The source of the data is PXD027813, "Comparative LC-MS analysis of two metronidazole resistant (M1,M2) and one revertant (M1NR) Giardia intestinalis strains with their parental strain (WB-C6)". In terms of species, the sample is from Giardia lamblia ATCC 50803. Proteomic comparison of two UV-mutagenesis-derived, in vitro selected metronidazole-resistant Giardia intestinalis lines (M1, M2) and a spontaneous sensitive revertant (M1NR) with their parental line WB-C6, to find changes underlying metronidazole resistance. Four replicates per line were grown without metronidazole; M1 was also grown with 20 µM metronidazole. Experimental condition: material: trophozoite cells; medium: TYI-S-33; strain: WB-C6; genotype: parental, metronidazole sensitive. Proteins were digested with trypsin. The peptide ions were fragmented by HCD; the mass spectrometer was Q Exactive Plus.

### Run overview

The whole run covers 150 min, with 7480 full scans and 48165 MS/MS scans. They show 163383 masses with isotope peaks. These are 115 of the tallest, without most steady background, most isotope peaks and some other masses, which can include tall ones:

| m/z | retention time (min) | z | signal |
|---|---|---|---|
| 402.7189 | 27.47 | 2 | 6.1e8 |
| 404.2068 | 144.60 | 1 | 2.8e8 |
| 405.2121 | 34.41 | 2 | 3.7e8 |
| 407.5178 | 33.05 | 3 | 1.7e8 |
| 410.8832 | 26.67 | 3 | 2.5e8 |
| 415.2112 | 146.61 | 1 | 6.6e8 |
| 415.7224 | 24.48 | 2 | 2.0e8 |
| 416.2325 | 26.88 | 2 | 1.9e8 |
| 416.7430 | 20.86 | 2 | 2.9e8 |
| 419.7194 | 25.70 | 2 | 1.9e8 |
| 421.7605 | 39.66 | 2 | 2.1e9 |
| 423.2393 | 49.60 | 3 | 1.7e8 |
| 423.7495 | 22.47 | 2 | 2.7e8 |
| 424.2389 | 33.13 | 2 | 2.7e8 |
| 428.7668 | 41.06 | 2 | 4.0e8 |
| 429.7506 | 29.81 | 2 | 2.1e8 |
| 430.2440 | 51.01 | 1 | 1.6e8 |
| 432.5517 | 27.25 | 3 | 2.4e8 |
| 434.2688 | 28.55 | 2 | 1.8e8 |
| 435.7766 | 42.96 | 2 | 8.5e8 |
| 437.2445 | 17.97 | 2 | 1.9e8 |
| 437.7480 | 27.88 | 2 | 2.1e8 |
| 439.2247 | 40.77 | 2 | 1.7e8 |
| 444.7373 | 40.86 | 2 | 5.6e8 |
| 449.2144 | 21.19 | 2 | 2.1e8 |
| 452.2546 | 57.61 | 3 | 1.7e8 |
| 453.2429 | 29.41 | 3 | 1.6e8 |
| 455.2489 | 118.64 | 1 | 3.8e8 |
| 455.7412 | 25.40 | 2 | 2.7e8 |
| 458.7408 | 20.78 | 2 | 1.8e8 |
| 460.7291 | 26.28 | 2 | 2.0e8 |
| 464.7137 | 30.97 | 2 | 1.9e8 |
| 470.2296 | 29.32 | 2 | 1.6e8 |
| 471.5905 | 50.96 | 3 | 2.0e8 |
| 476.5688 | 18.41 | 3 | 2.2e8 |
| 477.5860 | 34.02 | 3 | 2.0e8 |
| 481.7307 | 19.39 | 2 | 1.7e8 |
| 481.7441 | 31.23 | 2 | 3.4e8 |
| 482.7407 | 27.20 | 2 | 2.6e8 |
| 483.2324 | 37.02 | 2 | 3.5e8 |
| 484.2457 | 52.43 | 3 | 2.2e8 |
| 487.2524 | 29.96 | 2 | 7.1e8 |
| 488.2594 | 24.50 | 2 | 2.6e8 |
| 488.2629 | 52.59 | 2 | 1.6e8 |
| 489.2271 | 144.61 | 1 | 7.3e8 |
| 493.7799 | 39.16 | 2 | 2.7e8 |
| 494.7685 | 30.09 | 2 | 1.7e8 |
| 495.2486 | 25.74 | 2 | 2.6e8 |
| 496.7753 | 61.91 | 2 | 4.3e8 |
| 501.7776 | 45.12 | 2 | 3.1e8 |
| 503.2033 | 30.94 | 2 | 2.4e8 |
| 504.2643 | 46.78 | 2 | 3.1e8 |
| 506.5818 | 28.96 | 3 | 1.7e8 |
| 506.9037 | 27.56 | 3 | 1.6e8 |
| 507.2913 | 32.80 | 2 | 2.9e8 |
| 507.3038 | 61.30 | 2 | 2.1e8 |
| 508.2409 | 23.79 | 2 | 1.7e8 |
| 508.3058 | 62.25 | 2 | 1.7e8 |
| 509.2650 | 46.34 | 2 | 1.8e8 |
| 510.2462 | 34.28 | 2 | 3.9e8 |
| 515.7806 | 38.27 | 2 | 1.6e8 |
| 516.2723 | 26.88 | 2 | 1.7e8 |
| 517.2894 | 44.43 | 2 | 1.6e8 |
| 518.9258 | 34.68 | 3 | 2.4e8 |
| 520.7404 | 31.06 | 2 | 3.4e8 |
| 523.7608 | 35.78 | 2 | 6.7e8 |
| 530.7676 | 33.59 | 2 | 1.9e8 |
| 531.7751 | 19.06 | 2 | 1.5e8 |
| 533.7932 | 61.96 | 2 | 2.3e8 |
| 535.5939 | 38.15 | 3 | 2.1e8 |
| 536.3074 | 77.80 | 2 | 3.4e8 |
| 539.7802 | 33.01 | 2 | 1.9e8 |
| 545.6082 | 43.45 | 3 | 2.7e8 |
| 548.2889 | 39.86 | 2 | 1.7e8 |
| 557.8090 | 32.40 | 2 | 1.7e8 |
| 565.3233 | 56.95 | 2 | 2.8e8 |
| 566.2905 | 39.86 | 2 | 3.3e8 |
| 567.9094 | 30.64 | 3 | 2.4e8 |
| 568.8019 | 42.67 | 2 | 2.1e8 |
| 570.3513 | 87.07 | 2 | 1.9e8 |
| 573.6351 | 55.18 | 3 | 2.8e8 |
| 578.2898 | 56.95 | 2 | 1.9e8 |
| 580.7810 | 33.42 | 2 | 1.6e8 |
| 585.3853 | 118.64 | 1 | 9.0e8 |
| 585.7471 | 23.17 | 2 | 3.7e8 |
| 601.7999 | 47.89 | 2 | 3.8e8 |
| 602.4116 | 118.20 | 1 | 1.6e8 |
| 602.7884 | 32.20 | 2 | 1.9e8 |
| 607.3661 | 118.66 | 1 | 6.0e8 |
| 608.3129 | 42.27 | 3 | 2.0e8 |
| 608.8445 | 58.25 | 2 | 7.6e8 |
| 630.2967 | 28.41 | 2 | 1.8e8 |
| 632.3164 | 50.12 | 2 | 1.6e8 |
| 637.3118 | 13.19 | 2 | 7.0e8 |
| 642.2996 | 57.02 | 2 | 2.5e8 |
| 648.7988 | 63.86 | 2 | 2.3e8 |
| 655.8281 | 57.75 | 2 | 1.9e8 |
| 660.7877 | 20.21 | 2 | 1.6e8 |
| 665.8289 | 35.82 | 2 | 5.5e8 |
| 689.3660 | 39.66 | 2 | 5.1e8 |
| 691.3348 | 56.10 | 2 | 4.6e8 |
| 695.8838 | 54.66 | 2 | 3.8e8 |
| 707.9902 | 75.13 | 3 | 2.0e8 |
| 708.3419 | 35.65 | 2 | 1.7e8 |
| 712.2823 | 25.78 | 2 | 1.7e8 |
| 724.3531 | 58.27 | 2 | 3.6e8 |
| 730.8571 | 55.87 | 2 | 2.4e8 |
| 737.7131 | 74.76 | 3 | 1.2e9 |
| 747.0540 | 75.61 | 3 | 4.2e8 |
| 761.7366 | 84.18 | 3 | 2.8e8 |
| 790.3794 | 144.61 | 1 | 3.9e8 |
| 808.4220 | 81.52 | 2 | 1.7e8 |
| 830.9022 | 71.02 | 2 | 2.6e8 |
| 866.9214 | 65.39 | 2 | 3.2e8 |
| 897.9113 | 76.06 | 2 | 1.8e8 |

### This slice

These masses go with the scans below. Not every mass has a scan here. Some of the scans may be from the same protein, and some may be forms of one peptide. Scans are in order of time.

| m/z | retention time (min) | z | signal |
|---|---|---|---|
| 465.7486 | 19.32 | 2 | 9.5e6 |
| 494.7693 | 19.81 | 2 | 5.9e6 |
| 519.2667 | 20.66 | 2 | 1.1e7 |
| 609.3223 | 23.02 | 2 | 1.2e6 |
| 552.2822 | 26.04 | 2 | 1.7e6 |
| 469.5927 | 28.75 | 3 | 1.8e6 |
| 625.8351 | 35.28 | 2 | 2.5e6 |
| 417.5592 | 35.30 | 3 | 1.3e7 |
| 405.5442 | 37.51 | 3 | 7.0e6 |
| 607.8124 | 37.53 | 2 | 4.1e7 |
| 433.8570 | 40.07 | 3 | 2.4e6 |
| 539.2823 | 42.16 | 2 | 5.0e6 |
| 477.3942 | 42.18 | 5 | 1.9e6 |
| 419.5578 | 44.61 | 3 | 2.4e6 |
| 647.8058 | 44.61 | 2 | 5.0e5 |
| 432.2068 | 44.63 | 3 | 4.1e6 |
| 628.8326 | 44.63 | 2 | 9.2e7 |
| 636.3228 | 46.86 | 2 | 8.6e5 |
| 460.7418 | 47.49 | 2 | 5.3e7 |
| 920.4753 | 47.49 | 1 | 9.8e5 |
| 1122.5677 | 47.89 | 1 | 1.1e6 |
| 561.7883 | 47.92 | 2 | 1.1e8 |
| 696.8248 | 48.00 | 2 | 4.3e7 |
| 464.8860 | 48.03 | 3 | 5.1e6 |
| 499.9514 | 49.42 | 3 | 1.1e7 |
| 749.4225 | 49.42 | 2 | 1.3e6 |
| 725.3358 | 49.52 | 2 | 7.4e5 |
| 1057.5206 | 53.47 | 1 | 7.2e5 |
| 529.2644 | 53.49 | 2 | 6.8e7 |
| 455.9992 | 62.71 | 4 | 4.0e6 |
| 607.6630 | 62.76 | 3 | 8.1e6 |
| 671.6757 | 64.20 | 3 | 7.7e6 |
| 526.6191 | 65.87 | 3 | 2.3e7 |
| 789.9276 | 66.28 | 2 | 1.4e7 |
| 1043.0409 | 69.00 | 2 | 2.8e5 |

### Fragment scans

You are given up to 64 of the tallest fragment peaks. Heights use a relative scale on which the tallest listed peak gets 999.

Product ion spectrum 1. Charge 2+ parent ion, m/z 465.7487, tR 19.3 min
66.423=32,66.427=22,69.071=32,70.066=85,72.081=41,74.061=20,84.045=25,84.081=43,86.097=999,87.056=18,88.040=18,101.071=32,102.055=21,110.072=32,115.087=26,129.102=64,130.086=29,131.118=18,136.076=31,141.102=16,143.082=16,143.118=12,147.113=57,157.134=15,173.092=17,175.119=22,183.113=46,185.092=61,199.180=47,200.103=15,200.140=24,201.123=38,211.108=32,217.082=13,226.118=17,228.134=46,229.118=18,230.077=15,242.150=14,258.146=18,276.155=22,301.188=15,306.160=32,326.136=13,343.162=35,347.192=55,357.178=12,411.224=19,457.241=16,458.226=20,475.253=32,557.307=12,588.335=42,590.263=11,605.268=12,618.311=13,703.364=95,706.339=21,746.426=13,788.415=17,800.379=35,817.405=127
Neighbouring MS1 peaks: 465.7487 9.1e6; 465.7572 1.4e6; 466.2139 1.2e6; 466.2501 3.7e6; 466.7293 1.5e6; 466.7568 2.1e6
What each peak is: 86.097: L/I immonium; 817.405: y7; 703.364: y6; 129.102: y1-H2O; 147.113: y1; 347.192: y3; 228.134: b2; 84.081: K-NH3 immonium; 588.335: y5; 201.123: internal DL-CO; 800.379: y7-NH3; 343.162: b3; 101.071: Q immonium; 211.108: b2-NH3; 475.253: y4; 130.086: y1-NH3; 84.045: E-H2O immonium; 200.140: a2; 276.155: y2; 102.055: E immonium; 458.226: y4-NH3; 258.146: y2-H2O; 88.040: D immonium; 87.056: N immonium; 229.118: internal DL; 457.241: y4-H2O; 230.077: internal ND; 200.103: internal QA; 242.150: internal LQ; 326.136: b3-NH3; 357.178: internal DLQ
Leading candidate: INDLQAEK
Reliability: very high

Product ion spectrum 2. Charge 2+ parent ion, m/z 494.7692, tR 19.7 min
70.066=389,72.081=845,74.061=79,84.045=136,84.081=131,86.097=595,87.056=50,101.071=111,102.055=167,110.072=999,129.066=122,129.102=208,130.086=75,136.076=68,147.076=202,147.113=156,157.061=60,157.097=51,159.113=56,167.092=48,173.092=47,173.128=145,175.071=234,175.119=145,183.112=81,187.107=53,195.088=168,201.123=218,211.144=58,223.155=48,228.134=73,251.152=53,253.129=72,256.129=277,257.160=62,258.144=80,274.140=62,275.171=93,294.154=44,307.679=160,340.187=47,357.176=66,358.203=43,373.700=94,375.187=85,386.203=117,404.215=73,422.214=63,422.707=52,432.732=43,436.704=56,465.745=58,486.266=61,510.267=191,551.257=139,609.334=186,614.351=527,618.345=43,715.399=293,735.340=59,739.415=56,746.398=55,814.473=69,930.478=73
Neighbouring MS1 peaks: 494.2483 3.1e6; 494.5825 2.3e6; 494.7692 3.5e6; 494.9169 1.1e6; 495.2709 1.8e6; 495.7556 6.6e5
What each peak is: 72.081: V immonium; 86.097: L/I immonium; 614.351: y5; 70.066: P immonium; 715.399: y6; 256.129: b3-H2O; 175.071: b2; 201.123: internal VT; 129.102: y1-H2O; 147.076: a2; 102.055: E immonium; 307.679: y5++; 147.113: y1; 173.128: internal VT-CO; 84.045: E-H2O immonium; 84.081: K-NH3 immonium; 386.203: y3-H2O; 101.071: Q immonium; 275.171: y2; 375.187: b4; 183.112: internal VT-H2O; 258.144: y2-NH3; 74.061: T immonium; 130.086: y1-NH3; 404.215: y3; 814.473: y7; 357.176: b4-H2O; 274.140: b3; 257.160: y2-H2O; 157.061: b2-H2O; 211.144: internal PI; 159.113: internal SV-CO; 187.107: internal SV; 340.187: internal PIE; 358.203: y6++
Leading candidate: SSVTPIEQK
Reliability: very high

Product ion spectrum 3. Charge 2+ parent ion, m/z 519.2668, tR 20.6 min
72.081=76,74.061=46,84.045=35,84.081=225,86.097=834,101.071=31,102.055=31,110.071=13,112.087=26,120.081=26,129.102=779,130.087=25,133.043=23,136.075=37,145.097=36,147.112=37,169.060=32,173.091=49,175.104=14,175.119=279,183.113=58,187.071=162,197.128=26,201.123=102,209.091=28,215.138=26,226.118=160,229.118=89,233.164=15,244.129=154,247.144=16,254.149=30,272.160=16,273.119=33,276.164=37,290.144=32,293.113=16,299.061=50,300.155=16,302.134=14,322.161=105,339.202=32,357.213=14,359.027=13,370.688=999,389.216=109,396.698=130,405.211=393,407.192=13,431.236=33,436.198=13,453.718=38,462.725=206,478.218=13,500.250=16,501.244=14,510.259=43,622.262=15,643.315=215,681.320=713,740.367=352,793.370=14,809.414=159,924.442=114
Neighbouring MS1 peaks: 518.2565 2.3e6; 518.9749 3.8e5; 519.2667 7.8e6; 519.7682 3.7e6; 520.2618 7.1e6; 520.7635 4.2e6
What each peak is: 86.097: L/I immonium; 681.320: y5; 405.211: y6++; 175.119: y1; 84.081: K-NH3 immonium; 462.725: y7++; 809.414: y6; 244.129: internal DK; 396.698: y6-NH3++; 924.442: y7; 389.216: y3; 201.123: a2; 229.118: b2; 72.081: V immonium; 510.259: prec-H2O++; 453.718: y7-H2O++; 136.075: Y immonium; 84.045: E-H2O immonium; 273.119: y2-NH3; 339.202: b3-H2O; 290.144: y2; 102.055: E immonium; 112.087: R-NH3 immonium; 500.250: y4-H2O; 293.113: internal YE; 357.213: b3; 407.192: internal DKY
Leading candidate: LDKYEVDR
Reliability: very high

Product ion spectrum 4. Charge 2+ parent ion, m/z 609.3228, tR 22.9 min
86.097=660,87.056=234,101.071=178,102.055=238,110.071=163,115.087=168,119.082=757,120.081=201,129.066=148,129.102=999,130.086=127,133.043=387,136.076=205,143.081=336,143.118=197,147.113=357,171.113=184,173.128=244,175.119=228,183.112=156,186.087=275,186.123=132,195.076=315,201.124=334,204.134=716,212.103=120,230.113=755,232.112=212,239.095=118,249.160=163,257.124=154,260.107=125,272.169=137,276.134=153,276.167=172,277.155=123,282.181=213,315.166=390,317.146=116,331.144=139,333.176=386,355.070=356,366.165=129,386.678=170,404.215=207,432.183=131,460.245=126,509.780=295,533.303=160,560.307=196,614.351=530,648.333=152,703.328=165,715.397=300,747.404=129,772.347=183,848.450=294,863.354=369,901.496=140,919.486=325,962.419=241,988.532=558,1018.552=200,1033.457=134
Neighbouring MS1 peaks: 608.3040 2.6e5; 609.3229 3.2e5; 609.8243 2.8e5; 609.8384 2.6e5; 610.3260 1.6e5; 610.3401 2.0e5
Relative to scan 2, the neutral mass is about 229.11 Da heavier. Shared peaks include that scan's y1, y3, y5 and y6.
What each peak is: 129.102: y1-H2O; 230.113: b2; 86.097: L/I immonium; 988.532: y9; 614.351: y5; 147.113: y1; 715.397: y6; 102.055: E immonium; 404.215: y3; 101.071: Q immonium; 901.496: y8; 130.086: y1-NH3; 212.103: b2-H2O; 317.146: b3
Leading candidate: TQSSVTPIEQK
Reliability: very high

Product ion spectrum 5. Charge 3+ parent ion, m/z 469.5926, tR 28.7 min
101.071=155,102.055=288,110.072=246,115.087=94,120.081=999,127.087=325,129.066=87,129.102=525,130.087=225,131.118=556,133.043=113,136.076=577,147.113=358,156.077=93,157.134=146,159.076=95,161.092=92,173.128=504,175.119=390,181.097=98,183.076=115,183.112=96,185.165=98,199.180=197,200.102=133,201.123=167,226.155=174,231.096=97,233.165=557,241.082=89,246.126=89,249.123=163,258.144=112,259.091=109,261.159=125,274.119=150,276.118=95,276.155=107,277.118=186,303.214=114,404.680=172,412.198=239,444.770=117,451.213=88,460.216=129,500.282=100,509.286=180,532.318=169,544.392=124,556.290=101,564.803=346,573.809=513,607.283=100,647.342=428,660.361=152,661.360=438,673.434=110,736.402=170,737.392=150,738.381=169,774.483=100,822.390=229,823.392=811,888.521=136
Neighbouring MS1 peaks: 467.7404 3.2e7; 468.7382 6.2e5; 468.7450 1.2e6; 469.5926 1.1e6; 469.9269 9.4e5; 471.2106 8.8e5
What each peak is: 120.081: F immonium; 233.165: a2; 573.809: y9++; 647.342: y10++; 175.119: y1; 564.803: y9-H2O++; 102.055: E immonium; 509.286: y8++; 888.521: y7; 261.159: b2; 544.392: y4; 444.770: y7++; 303.214: y2; 673.434: y5; 774.483: y6; 500.282: y8-H2O++
Leading candidate: LFEENTELKKR
Reliability: very high

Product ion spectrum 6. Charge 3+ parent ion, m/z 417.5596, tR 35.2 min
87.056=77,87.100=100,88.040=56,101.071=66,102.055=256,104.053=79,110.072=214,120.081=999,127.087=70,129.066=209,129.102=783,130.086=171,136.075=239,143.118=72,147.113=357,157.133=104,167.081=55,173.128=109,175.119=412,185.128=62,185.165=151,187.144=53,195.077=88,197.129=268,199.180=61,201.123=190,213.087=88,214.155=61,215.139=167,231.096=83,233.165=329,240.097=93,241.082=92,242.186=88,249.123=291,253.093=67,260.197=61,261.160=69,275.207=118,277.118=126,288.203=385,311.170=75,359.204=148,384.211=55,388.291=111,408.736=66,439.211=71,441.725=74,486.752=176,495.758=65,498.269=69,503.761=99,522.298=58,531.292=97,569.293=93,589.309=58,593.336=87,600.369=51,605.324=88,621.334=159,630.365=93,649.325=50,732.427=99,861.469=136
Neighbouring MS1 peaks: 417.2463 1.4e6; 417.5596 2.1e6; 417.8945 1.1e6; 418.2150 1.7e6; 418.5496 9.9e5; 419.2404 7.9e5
Compared with scan 5, this peptide measures about 156.10 Da lighter. Recurring here: scan 5's b2. Moved by the same mass, divided by the ion's charge: that scan's y2 to 147.113 (y1 here), y4 to 388.291 (y3 here), y7 to 732.427 (y6 here), y9++ to 495.758 (y8++ here), y10++ to 569.293 (y9++ here).
What each peak is: 120.081: F immonium; 129.102: y1-H2O; 147.113: y1; 233.165: a2; 102.055: E immonium; 486.752: y8-H2O++; 130.086: y1-NH3; 861.469: y7; 275.207: y2; 388.291: y3; 732.427: y6; 569.293: y9++; 87.056: N immonium; 261.160: b2; 495.758: y8++; 600.369: y5-H2O
Leading candidate: LFEENTELKK
Reliability: very high

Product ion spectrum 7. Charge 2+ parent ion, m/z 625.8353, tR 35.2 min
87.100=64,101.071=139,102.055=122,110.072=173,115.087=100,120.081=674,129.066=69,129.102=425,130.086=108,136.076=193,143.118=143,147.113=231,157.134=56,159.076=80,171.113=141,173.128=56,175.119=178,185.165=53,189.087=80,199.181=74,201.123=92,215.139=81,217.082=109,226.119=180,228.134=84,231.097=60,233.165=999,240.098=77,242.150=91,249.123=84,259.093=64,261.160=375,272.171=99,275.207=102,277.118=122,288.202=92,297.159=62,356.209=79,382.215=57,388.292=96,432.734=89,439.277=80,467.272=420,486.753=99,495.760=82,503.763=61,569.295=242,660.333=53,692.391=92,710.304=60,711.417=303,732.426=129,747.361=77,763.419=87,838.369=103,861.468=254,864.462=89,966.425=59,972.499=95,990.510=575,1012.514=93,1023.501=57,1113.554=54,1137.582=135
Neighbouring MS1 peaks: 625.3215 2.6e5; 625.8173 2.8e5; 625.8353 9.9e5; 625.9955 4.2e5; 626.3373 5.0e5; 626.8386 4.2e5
Same neutral mass as scan 6, at another charge and at about the same time. Recurring here: scan 6's b2, y1, y2, y3, y6, y7, y8++ and y9++.
What each peak is: 233.165: a2; 120.081: F immonium; 990.510: y8; 129.102: y1-H2O; 261.160: b2; 861.468: y7; 569.295: y9++; 147.113: y1; 1137.582: y9; 732.426: y6; 102.055: E immonium; 277.118: internal FE; 130.086: y1-NH3; 275.207: y2; 486.753: y8-H2O++; 388.292: y3; 972.499: y8-H2O; 249.123: internal FE-CO; 495.760: y8++; 259.093: internal EE; 231.097: internal TE
Leading candidate: LFEENTELKK
Reliability: very high

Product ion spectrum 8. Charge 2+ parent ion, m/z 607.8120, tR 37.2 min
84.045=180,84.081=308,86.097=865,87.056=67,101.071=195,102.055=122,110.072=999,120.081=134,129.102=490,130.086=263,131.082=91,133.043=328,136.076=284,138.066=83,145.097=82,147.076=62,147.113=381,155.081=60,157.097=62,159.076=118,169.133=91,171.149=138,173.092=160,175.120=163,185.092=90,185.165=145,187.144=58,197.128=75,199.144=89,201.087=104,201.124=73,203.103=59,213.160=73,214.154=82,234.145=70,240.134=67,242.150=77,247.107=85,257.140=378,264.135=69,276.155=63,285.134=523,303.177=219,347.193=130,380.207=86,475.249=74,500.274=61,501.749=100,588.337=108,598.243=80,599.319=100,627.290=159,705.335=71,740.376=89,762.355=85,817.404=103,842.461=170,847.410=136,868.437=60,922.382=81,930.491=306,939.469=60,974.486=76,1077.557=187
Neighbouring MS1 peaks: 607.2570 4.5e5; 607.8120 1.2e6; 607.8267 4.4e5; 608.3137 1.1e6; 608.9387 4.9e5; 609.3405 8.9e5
Relative to scan 1, the neutral mass is about 284.13 Da heavier. Shared peaks include that scan's y1, y2, y3, y4, y5 and y7. Moved by the same mass: scan 1's b3 to 627.290 (b5 here).
What each peak is: 110.072: H immonium; 86.097: L/I immonium; 285.134: b2; 129.102: y1-H2O; 147.113: y1; 257.140: a2; 84.081: K-NH3 immonium; 930.491: y8; 130.086: y1-NH3; 101.071: Q immonium; 1077.557: y9; 84.045: E-H2O immonium; 173.092: internal AE-CO; 627.290: b5; 120.081: F immonium; 347.193: y3; 102.055: E immonium; 588.337: y5; 201.087: internal AE; 817.404: y7; 740.376: b6; 380.207: b3-H2O; 214.154: internal LQ-CO; 242.150: internal LQ; 475.249: y4; 87.056: N immonium; 276.155: y2; 868.437: b7; 939.469: b8
Leading candidate: HFINDLQAEK
Reliability: very high

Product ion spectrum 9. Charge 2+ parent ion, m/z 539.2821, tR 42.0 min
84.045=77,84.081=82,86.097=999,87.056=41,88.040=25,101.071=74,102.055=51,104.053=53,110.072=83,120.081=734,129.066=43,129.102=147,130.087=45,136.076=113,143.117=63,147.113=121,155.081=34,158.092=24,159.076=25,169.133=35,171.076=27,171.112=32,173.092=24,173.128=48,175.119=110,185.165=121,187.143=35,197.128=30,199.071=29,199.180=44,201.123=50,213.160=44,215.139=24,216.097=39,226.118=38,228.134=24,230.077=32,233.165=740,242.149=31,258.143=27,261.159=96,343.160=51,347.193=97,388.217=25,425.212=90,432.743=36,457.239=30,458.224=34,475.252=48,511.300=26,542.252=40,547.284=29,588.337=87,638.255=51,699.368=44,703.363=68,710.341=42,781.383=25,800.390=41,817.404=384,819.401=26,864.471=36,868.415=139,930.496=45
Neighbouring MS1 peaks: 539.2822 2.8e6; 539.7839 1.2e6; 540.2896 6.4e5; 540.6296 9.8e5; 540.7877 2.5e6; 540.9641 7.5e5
Compared with scan 8, the neutral mass is about 137.06 Da lighter. Recurring here: that scan's y1, y3, y4, y5, y7 and y8.
What each peak is: 86.097: L/I immonium; 233.165: a2; 120.081: F immonium; 817.404: y7; 129.102: y1-H2O; 147.113: y1; 347.193: y3; 261.159: b2; 588.337: y5; 84.081: K-NH3 immonium; 84.045: E-H2O immonium; 101.071: Q immonium; 703.363: y6; 102.055: E immonium; 343.160: internal IND; 475.252: y4; 930.496: y8; 130.087: y1-NH3; 87.056: N immonium; 458.224: y4-NH3; 230.077: internal ND; 242.149: internal LQ; 457.239: y4-H2O; 258.143: y2-H2O; 88.040: D immonium; 228.134: internal IN
Leading candidate: FINDLQAEK
Reliability: very high

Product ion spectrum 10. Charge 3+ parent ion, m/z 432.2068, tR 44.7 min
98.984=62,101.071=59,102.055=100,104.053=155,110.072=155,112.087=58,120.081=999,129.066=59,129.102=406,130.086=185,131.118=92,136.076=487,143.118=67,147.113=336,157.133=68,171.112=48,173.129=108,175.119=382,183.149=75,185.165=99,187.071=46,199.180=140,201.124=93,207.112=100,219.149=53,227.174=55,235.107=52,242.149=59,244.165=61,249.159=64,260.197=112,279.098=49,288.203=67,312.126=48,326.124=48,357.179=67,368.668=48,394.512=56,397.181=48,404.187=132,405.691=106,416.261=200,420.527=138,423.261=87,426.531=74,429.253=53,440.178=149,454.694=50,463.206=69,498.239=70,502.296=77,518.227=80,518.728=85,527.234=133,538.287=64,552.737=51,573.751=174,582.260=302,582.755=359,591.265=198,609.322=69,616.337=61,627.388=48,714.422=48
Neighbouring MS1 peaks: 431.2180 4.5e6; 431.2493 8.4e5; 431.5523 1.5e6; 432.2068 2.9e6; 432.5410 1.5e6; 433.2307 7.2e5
What each peak is: 175.119: y1; 582.755: y9-NH3++; 582.260: y9-H2O++; 416.261: y3; 591.265: y9++; 527.234: y8++; 518.728: y8-H2O++ iso1; 518.227: y8-H2O++; 426.531: prec-NH3+++; 463.206: y7++; 288.203: y2; 357.179: internal QLD; 101.071: Q immonium; 242.149: b2; 112.087: R-NH3 immonium; 394.512: y9+++; 454.694: y7-NH3++
Leading candidate: IQQDQLDQIR with a calcium ion in place of two protons (+37.947 Da); the site is not settled
Reliability: high

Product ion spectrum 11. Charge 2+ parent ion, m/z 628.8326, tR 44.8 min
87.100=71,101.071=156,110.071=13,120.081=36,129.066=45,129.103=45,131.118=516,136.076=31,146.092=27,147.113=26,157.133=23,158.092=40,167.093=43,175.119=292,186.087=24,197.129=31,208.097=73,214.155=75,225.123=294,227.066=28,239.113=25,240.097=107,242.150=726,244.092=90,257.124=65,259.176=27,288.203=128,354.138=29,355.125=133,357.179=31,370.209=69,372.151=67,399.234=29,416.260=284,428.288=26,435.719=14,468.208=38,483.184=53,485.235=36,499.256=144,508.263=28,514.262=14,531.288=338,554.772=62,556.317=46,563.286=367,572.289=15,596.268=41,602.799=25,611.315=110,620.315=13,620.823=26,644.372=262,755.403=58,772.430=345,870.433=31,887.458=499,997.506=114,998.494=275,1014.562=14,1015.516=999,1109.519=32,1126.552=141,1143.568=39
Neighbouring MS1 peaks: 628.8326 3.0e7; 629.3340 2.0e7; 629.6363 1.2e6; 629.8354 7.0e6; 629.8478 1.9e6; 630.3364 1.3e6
Compared with scan 10, the neutral mass is about 37.95 Da lighter. Recurring here: that scan's b2, y1, y2 and y3. Shifted by that mass, divided by the ion's charge: that scan's y8++ to 508.263, y9++ to 572.289.
What each peak is: 1015.516: y8; 242.150: b2; 887.458: y7; 563.286: y9-H2O++; 772.430: y6; 531.288: y4; 225.123: b2-NH3; 175.119: y1; 416.260: y3; 998.494: y8-NH3; 644.372: y5; 101.071: Q immonium; 499.256: y8-H2O++; 1126.552: y9-NH3; 288.203: y2; 997.506: y8-H2O; 244.092: internal QD; 214.155: a2; 370.209: b3; 372.151: internal QQD; 257.124: internal QQ; 755.403: y6-NH3; 596.268: b5-NH3; 158.092: y1-NH3; 1143.568: y9; 468.208: b4-NH3; 485.235: b4; 357.179: internal DQL; 870.433: y7-NH3; 399.234: y3-NH3; 508.263: y8++; 572.289: y9++; 514.262: y4-NH3; 435.719: y7-NH3++; 620.315: prec-NH3++
Leading candidate: IQQDQLDQIR
Reliability: very high

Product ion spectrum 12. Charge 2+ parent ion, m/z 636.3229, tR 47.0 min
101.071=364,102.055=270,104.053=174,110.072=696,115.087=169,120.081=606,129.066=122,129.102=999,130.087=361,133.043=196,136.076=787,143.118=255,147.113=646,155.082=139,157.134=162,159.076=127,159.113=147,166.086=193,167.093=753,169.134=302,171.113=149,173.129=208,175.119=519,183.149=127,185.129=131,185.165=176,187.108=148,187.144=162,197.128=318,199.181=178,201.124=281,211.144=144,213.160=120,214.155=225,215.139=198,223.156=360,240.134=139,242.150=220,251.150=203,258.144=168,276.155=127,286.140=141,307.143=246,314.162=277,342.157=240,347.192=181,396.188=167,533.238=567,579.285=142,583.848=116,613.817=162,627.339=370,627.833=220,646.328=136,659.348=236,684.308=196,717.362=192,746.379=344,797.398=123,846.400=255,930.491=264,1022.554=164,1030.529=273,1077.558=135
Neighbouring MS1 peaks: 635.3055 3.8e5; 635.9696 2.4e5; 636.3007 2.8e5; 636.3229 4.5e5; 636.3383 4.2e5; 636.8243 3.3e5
Relative to scan 8, this peptide measures about 57.02 Da heavier. The peaks in common include scan 8's y1, y2, y3, y8 and y9. Moved by the same mass: that scan's b2 to 342.157, b5 to 684.308, b6 to 797.398.
What each peak is: 129.102: y1-H2O; 167.093: a1; 110.072: H immonium; 147.113: y1; 120.081: F immonium; 101.071: Q immonium; 130.087: y1-NH3; 314.162: a2; 102.055: E immonium; 930.491: y8; 342.157: b2; 684.308: b5; 347.192: y3; 258.144: y2-H2O; 1077.558: y9; 276.155: y2; 797.398: b6
Leading candidate: H(+57.02)FINDLQAEK
Reliability: low
Lower-ranked matches: (+57.02)-HFINDLQAEK - very low
Too few site-determining ions to place the modification firmly.

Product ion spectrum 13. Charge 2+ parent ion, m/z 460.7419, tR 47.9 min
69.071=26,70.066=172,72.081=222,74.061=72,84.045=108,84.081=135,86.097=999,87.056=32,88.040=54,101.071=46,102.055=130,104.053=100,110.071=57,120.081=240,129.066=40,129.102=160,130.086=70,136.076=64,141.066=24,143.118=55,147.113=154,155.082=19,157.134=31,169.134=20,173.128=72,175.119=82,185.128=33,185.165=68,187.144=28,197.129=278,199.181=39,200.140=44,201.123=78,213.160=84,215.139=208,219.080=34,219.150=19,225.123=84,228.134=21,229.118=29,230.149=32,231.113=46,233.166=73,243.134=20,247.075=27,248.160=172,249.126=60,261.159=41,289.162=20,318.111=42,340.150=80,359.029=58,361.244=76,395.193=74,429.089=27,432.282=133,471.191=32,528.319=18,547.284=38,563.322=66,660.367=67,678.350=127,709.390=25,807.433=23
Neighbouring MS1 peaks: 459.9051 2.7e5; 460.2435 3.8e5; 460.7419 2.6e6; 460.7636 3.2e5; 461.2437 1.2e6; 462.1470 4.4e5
What each peak is: 86.097: L/I immonium; 215.139: a2; 248.160: y2; 129.102: y1-H2O; 147.113: y1; 84.081: K-NH3 immonium; 432.282: y4; 102.055: a1; 678.350: y6; 84.045: E-H2O immonium; 104.053: M immonium; 225.123: b2-H2O; 340.150: b3-H2O; 201.123: internal LD-CO; 361.244: y3; 74.061: T immonium; 130.086: y1-NH3; 563.322: y5; 88.040: D immonium; 318.111: internal DMA; 219.080: internal DM-CO; 185.128: internal AL; 230.149: y2-H2O; 471.191: b4-H2O; 157.134: internal AL-CO; 229.118: internal LD; 247.075: internal DM; 243.134: b2
Leading candidate: ELDMALTK
Reliability: very high

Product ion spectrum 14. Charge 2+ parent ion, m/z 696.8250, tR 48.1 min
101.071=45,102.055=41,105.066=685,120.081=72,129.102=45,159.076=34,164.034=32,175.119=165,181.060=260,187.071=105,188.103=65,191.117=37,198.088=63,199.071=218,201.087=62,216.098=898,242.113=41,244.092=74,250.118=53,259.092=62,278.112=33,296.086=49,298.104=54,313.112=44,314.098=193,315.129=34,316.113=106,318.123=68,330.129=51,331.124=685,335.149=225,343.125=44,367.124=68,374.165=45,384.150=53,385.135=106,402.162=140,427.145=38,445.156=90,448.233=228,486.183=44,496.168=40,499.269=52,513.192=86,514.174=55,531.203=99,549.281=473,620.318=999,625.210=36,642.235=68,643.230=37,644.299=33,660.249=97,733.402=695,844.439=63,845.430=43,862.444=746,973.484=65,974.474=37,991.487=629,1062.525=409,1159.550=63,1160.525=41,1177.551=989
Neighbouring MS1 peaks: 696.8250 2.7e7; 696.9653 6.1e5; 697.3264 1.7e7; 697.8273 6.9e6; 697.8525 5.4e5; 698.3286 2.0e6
What each peak is: 620.318: y5; 1177.551: y10; 216.098: b2; 862.444: y7; 733.402: y6; 331.124: b3; 991.487: y8; 549.281: y4; 1062.525: y9; 448.233: y3; 335.149: y2; 199.071: b2-NH3; 314.098: b3-NH3; 175.119: y1; 402.162: b4; 385.135: b4-NH3; 316.113: internal DAE; 187.071: internal DA; 531.203: b5; 660.249: b6; 445.156: internal DAEE; 513.192: b5-H2O; 244.092: internal QD; 318.123: y2-NH3; 642.235: b6-H2O; 973.484: y8-H2O; 188.103: a2; 1159.550: y10-H2O; 844.439: y7-H2O; 198.088: b2-H2O; 201.087: internal AE; 259.092: internal EE; 514.174: b5-NH3; 298.104: internal DAE-H2O; 384.150: b4-H2O; 330.129: internal AEE; 374.165: a4; 101.071: Q immonium; 313.112: b3-H2O; 102.055: E immonium; 1160.525: y10-NH3; 315.129: internal QDA; 159.076: internal DA-CO; 644.299: y11-H2O++
Leading candidate: SQDAEEIATIC(+57.02)R
Reliability: very high

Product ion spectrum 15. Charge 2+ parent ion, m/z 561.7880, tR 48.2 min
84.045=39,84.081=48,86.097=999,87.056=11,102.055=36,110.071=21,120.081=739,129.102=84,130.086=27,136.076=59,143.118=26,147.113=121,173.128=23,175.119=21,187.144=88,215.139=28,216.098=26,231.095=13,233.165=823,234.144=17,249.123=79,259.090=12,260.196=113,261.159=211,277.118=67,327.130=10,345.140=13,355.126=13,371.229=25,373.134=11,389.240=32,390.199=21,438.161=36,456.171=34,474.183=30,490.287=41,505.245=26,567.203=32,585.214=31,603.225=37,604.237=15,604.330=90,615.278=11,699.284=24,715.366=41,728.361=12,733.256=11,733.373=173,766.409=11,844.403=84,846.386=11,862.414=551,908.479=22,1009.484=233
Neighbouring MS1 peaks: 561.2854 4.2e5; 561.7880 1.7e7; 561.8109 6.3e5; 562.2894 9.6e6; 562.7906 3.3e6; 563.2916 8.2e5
Against scan 7, this peptide measures about 128.09 Da lighter. The peaks in common include scan 7's b2 and y1. Shifted by that mass: that scan's y3 to 260.196 (y2 here), y6 to 604.330 (y5 here), y7 to 733.373 (y6 here), y8 to 862.414 (y7 here), y9 to 1009.484 (y8 here).
What each peak is: 86.097: L/I immonium; 233.165: a2; 120.081: F immonium; 862.414: y7; 1009.484: y8; 261.159: b2; 733.373: y6; 147.113: y1; 260.196: y2; 604.330: y5; 129.102: y1-H2O; 844.403: y7-H2O; 249.123: internal FE-CO; 277.118: internal FE; 84.081: K-NH3 immonium; 490.287: y4; 715.366: y6-H2O; 84.045: E-H2O immonium; 102.055: E immonium; 389.240: y3; 474.183: internal EENT; 130.086: y1-NH3; 216.098: internal NT; 505.245: y8++; 371.229: y3-H2O; 390.199: b3; 355.126: internal EEN-H2O; 231.095: internal TE; 345.140: internal ENT; 259.090: internal EE; 87.056: N immonium; 615.278: b5-H2O; 373.134: internal EEN; 327.130: internal ENT-H2O
Leading candidate: LFEENTELK
Reliability: very high

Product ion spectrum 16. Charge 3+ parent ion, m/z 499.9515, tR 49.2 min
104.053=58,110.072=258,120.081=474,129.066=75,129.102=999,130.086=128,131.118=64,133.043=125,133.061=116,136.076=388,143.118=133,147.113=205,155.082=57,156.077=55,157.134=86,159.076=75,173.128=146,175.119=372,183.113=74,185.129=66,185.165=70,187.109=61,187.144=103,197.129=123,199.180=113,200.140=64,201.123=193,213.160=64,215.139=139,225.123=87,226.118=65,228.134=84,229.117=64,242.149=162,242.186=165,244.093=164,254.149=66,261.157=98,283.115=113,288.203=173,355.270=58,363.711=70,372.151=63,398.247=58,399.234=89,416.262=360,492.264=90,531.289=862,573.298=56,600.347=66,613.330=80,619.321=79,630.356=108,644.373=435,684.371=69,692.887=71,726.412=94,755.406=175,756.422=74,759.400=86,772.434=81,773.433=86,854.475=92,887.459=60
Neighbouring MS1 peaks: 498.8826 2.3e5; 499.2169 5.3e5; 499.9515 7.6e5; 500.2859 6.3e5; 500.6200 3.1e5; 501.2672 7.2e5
Against scan 11, the neutral mass is about 241.18 Da heavier. Shared peaks include that scan's y1, y2, y3, y4, y5, y6 and y7. Shifted by that mass, divided by the ion's charge: scan 11's b4 to 726.412 (b6 here), y9++ to 692.887 (y11++ here).
What each peak is: 531.289: y4; 644.373: y5; 175.119: y1; 416.262: y3; 755.406: y6-NH3; 288.203: y2; 242.186: b2; 726.412: b6; 854.475: b7; 399.234: y3-NH3; 772.434: y6; 692.887: y11++; 363.711: b6++; 684.371: y11-NH3++; 372.151: internal QQD; 887.459: y7; 355.270: b3
Leading candidate: IKIQQDQLDQIR
Reliability: very high

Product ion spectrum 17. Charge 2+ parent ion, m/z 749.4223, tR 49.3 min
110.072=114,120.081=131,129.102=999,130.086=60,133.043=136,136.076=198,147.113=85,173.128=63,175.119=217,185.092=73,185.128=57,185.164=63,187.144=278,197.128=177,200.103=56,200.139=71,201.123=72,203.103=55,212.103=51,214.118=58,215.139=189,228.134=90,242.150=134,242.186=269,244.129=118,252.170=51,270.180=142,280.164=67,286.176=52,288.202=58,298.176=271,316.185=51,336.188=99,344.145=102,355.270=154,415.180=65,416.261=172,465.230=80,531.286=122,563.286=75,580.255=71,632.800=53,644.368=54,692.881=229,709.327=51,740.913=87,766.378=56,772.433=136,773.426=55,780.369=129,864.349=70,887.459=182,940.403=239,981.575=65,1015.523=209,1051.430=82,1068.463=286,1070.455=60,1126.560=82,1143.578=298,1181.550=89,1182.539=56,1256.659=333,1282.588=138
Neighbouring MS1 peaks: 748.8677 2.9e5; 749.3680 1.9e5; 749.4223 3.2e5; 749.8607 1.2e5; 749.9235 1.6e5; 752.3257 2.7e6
The same neutral mass as scan 16, in a different charge state and at about the same time. The peaks in common include that scan's y1, y2, y3, y4, y5, y6, y7 and y11++.
What each peak is: 1256.659: y10; 1143.578: y9; 242.186: b2; 692.881: y11++; 175.119: y1; 1015.523: y8; 887.459: y7; 416.261: y3; 355.270: b3; 772.433: y6; 531.286: y4; 740.913: prec-NH3++; 563.286: y9-H2O++; 288.202: y2; 644.368: y5
Leading candidate: IKIQQDQLDQIR
Reliability: very high

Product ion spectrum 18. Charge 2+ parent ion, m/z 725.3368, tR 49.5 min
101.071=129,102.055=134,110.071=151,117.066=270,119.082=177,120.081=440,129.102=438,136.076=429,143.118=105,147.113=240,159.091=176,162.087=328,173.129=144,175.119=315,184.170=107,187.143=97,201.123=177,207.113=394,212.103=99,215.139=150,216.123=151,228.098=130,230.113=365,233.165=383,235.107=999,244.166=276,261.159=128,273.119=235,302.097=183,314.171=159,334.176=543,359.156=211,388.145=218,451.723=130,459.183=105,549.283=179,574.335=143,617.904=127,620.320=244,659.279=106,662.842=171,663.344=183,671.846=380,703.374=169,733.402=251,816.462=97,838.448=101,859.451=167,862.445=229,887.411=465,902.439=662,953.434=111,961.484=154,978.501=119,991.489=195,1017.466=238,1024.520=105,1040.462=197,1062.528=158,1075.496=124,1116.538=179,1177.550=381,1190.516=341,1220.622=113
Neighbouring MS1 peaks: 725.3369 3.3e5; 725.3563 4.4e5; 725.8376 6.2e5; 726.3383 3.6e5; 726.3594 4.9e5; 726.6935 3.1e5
Compared with scan 14, this peptide measures about 57.02 Da heavier. Shared peaks include scan 14's y1, y4, y5, y6, y7, y8, y9 and y10. Shifted by that mass: scan 14's b2 to 273.119, b3 to 388.145, b4 to 459.183.
What each peak is: 1177.550: y10; 175.119: y1; 117.066: a1; 733.402: y6; 620.320: y5; 273.119: b2; 862.445: y7; 388.145: b3; 991.489: y8; 549.283: y4; 1062.528: y9; 102.055: E immonium; 101.071: Q immonium; 459.183: b4
Leading candidate: (+57.02)-SQDAEEIATIC(+57.02)R
Reliability: moderate

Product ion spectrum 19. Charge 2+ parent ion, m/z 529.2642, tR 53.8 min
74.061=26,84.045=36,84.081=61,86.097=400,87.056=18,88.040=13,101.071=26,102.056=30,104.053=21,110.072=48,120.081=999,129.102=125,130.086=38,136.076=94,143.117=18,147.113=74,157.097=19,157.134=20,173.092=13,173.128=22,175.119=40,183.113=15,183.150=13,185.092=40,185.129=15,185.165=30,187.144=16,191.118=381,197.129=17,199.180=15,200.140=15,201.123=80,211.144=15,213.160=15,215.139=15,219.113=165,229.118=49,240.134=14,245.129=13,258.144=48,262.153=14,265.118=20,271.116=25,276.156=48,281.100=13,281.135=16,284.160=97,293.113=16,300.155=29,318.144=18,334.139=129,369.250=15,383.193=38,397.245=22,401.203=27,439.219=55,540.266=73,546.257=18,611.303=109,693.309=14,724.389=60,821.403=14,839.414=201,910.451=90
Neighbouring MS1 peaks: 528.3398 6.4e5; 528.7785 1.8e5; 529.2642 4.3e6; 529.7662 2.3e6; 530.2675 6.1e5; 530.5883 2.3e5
What each peak is: 120.081: F immonium; 86.097: L/I immonium; 191.118: a2; 839.414: y7; 219.113: b2; 334.139: b3; 129.102: y1-H2O; 611.303: y5; 136.076: Y immonium; 910.451: y8; 201.123: internal DL-CO; 147.113: y1; 540.266: y4; 84.081: K-NH3 immonium; 724.389: y6; 439.219: y3; 229.118: internal DL; 258.144: y2-H2O; 276.156: y2; 130.086: y1-NH3; 84.045: E-H2O immonium; 102.056: E immonium; 300.155: internal ADL; 401.203: internal DLAT; 74.061: T immonium; 157.134: internal LA-CO; 265.118: internal TY; 293.113: internal YE; 185.129: internal LA; 821.403: y7-H2O; 173.092: internal AT; 88.040: D immonium
Leading candidate: FADLATYEK
Reliability: very high

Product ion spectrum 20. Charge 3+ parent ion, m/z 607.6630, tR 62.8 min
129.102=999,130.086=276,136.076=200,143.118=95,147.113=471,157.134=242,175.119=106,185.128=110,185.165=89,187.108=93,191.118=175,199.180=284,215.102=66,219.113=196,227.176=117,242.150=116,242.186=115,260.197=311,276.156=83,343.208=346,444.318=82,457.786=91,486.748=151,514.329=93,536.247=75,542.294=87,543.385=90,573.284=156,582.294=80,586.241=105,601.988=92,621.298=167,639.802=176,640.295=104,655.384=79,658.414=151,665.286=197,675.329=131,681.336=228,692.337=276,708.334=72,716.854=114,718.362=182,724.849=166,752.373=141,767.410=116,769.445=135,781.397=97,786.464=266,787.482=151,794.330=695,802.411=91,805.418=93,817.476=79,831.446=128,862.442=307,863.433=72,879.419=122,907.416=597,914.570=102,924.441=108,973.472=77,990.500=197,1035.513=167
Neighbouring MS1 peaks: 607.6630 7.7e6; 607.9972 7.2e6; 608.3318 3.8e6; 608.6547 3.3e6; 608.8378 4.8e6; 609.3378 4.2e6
What each peak is: 129.102: y1-H2O; 794.330: b6; 907.416: b7; 147.113: y1; 260.197: y2; 199.180: internal IL-CO; 130.086: y1-NH3; 157.134: internal AI-CO; 136.076: Y immonium; 665.286: b5; 639.802: b10++; 1035.513: b8; 724.849: b12++; 573.284: b9-H2O++; 658.414: y6; 769.445: y7-NH3; 879.419: a7; 227.176: internal IL; 242.186: y2-H2O; 185.128: internal AI; 914.570: y8; 781.397: b13++; 187.108: internal DV-CO; 514.329: y9++; 601.988: prec-NH3+++; 457.786: y8++; 543.385: y5; 444.318: y4; 582.294: b9++; 536.247: b4; 215.102: internal DV
Leading candidate: SREYEELKQDVAILK
Reliability: very high

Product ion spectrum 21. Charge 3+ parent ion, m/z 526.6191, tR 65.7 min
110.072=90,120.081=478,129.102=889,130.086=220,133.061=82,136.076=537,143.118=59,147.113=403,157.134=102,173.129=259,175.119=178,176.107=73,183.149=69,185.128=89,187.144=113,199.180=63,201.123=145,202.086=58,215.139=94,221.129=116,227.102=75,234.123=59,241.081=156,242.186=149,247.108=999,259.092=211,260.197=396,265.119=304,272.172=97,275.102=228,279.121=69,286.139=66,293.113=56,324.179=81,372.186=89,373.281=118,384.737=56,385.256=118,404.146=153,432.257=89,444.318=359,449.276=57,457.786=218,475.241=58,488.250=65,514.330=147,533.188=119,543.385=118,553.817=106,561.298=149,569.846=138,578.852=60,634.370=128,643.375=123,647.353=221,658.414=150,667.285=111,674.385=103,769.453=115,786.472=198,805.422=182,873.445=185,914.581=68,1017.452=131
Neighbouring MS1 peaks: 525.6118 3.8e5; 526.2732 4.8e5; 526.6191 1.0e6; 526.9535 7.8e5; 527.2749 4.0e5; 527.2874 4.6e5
Relative to scan 20, the neutral mass is about 243.13 Da lighter. Recurring here: scan 20's y1, y2, y4, y5, y6, y8++ and y9++. Shifted by that mass: that scan's b4 to 293.113 (b2 here).
What each peak is: 129.102: y1-H2O; 136.076: Y immonium; 147.113: y1; 260.197: y2; 444.318: y4; 265.119: a2; 275.102: b2-H2O; 130.086: y1-NH3; 457.786: y8++; 259.092: internal EE; 786.472: y7; 241.081: internal EE-H2O; 404.146: b3-H2O; 658.414: y6; 242.186: y2-H2O; 514.330: y9++; 569.846: y10-H2O++; 1017.452: b8-H2O; 634.370: y11-H2O++; 643.375: y11++; 533.188: b4-H2O; 373.281: y3; 543.385: y5; 769.453: y7-NH3; 187.144: y3++; 157.134: internal AI-CO; 185.128: internal AI; 372.186: internal KQD; 286.139: internal DVA; 578.852: y10++; 449.276: y8-NH3++; 293.113: b2; 384.737: y7-H2O++
Leading candidate: EYEELKQDVAILK
Reliability: very high

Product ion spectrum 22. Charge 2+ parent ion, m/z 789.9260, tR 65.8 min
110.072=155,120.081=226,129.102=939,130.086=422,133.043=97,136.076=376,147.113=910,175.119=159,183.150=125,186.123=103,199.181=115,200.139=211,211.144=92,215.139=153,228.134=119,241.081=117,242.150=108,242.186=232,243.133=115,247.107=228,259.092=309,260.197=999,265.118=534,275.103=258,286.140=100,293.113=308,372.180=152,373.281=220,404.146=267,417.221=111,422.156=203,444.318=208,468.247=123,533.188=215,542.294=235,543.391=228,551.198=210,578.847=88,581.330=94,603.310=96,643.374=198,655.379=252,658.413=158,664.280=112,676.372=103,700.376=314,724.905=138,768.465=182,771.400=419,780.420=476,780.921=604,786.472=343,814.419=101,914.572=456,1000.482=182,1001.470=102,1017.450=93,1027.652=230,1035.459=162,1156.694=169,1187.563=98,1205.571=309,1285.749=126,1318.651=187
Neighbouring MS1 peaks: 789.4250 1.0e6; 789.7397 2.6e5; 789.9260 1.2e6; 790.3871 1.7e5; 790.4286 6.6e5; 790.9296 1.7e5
What each peak is: 260.197: y2; 129.102: y1-H2O; 147.113: y1; 780.921: prec-H2O++ iso1; 265.118: a2; 780.420: prec-H2O++; 914.572: y8; 130.086: y1-NH3; 136.076: Y immonium; 786.472: y7; 259.092: internal EE; 1205.571: b10; 293.113: b2; 404.146: b3-H2O; 275.103: b2-H2O; 242.186: y2-H2O; 1027.652: y9; 543.391: y5; 373.281: y3; 533.188: b4-H2O; 551.198: b4; 444.318: y4; 422.156: b3; 643.374: y11++; 1318.651: b11; 768.465: y7-H2O; 1156.694: y10; 1035.459: b8; 658.413: y6; 215.139: internal EL-CO; 724.905: y12++; 241.081: internal EE-H2O; 243.133: internal EL; 664.280: b5; 286.140: internal DVA; 1187.563: b10-H2O; 1017.450: b8-H2O; 578.847: y10++
Leading candidate: EYEELKQDVAILK selected as M+1
Reliability: very high

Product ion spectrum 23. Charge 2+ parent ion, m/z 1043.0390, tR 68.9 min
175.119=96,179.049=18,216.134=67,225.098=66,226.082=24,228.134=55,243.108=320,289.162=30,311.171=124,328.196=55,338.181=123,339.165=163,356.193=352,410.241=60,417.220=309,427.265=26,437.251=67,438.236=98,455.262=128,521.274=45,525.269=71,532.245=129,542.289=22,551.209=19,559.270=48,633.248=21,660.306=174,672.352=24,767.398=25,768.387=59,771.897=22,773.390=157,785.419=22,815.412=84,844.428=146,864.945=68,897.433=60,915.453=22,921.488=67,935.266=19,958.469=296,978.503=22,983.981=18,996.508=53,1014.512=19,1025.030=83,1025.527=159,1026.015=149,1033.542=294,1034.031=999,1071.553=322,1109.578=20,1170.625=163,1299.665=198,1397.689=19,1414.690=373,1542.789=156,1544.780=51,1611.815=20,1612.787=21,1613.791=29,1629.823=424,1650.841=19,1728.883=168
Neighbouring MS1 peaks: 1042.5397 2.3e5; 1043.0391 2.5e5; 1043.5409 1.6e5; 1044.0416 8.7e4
What each peak is: 1034.031: prec-NH3++; 1629.823: y14; 1414.690: y12; 356.193: b3; 1071.553: y9; 243.108: b2; 417.220: y3; 958.469: y8; 1033.542: prec-H2O++; 1299.665: y11; 660.306: y5; 1728.883: y15; 1170.625: y10; 339.165: b3-NH3; 773.390: y6; 1542.789: y13; 844.428: y7; 532.245: y4; 455.262: b4; 338.181: b3-H2O; 438.236: b4-NH3; 175.119: y1; 815.412: y14++; 525.269: b5-NH3; 864.945: y15++; 437.251: b4-H2O; 921.488: y16++; 216.134: internal SK; 225.098: b2-H2O; 897.433: b8-NH3; 768.387: b7-NH3; 228.134: internal NI; 328.196: a3; 996.508: b9-NH3; 289.162: y2; 1613.791: y14-NH3 iso1; 427.265: a4; 767.398: b7-H2O; 226.082: b2-NH3; 785.419: b7; 978.503: y17++; 542.289: b5; 771.897: y13++; 1612.787: y14-NH3; 1611.815: y14-H2O; 1109.578: b10-NH3; 1650.841: b15-NH3
Leading candidate: QNIVSKDEVLNALQDQNR selected as M+1
Reliability: very high

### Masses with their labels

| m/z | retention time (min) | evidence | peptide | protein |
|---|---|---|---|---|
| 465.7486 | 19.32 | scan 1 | INDLQAEK | Ankyrin repeat protein 1 (A8B440) |
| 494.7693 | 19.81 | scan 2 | SSVTPIEQK | Ankyrin repeat protein 1 (A8B440) |
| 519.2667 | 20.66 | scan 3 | LDKYEVDR | Ankyrin repeat protein 1 (A8B440) |
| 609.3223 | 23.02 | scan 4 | TQSSVTPIEQK | Ankyrin repeat protein 1 (A8B440) |
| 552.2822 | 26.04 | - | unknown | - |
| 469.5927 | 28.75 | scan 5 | LFEENTELKKR | Ankyrin repeat protein 1 (A8B440) |
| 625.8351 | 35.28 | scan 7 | LFEENTELKK | Ankyrin repeat protein 1 (A8B440) |
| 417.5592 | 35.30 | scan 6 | LFEENTELKK | Ankyrin repeat protein 1 (A8B440) |
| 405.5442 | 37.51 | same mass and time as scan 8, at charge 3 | HFINDLQAEK | Ankyrin repeat protein 1 (A8B440) |
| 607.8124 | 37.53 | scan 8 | HFINDLQAEK | Ankyrin repeat protein 1 (A8B440) |
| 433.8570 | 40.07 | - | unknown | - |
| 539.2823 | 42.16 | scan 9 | FINDLQAEK | Ankyrin repeat protein 1 (A8B440) |
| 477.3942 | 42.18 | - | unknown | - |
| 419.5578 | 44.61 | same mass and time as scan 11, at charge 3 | IQQDQLDQIR | Ankyrin repeat protein 1 (A8B440) |
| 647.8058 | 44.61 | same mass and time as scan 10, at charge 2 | IQQDQLDQIR with a calcium ion in place of two protons (+37.947 Da) (unlocalised) | Ankyrin repeat protein 1 (A8B440) |
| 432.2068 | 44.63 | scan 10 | IQQDQLDQIR + a calcium ion in place of two protons (+37.947 Da) (site open) | Ankyrin repeat protein 1 (A8B440) |
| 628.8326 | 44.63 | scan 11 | IQQDQLDQIR | Ankyrin repeat protein 1 (A8B440) |
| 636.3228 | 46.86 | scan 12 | H(+57.02)FINDLQAEK (site uncertain) | Ankyrin repeat protein 1 (A8B440) |
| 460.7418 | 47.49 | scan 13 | ELDMALTK | Ankyrin repeat protein 1 (A8B440) |
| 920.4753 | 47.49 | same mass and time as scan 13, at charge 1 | ELDMALTK | Ankyrin repeat protein 1 (A8B440) |
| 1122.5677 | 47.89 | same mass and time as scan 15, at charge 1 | LFEENTELK | Ankyrin repeat protein 1 (A8B440) |
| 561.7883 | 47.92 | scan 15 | LFEENTELK | Ankyrin repeat protein 1 (A8B440) |
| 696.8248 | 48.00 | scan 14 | SQDAEEIATIC(+57.02)R | Ankyrin repeat protein 1 (A8B440) |
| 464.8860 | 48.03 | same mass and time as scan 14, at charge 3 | SQDAEEIATIC(+57.02)R | Ankyrin repeat protein 1 (A8B440) |
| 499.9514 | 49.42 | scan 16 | IKIQQDQLDQIR | Ankyrin repeat protein 1 (A8B440) |
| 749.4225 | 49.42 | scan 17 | IKIQQDQLDQIR | Ankyrin repeat protein 1 (A8B440) |
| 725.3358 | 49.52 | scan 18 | (+57.02)-SQDAEEIATIC(+57.02)R (uncertain) | Ankyrin repeat protein 1 (A8B440), if the peptide is right |
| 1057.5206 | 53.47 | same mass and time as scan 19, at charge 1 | FADLATYEK | Ankyrin repeat protein 1 (A8B440) |
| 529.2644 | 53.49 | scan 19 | FADLATYEK | Ankyrin repeat protein 1 (A8B440) |
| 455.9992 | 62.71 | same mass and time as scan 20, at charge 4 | SREYEELKQDVAILK | Ankyrin repeat protein 1 (A8B440) |
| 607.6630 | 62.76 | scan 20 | SREYEELKQDVAILK | Ankyrin repeat protein 1 (A8B440) |
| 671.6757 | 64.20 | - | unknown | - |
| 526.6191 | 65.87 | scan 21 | EYEELKQDVAILK | Ankyrin repeat protein 1 (A8B440) |
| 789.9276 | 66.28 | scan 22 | EYEELKQDVAILK selected as M+1 | Ankyrin repeat protein 1 (A8B440) |
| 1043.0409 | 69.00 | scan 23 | QNIVSKDEVLNALQDQNR selected as M+1 | Ankyrin repeat protein 1 (A8B440) |

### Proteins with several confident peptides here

- Scans 1, 2, 3, 4, 5, 6, 7, 8, 9, 10, 11, 12, 13, 14, 15, 16, 17, 19, 20, 21, 22 and 23: 17 peptides of Ankyrin repeat protein 1 (GL50803_0027925, A8B440). These scans cover residues 196-206, 250-274, 284-306, 313-334, 338-352 and 381-398 of its 786 residues. Scan 18 may belong here too.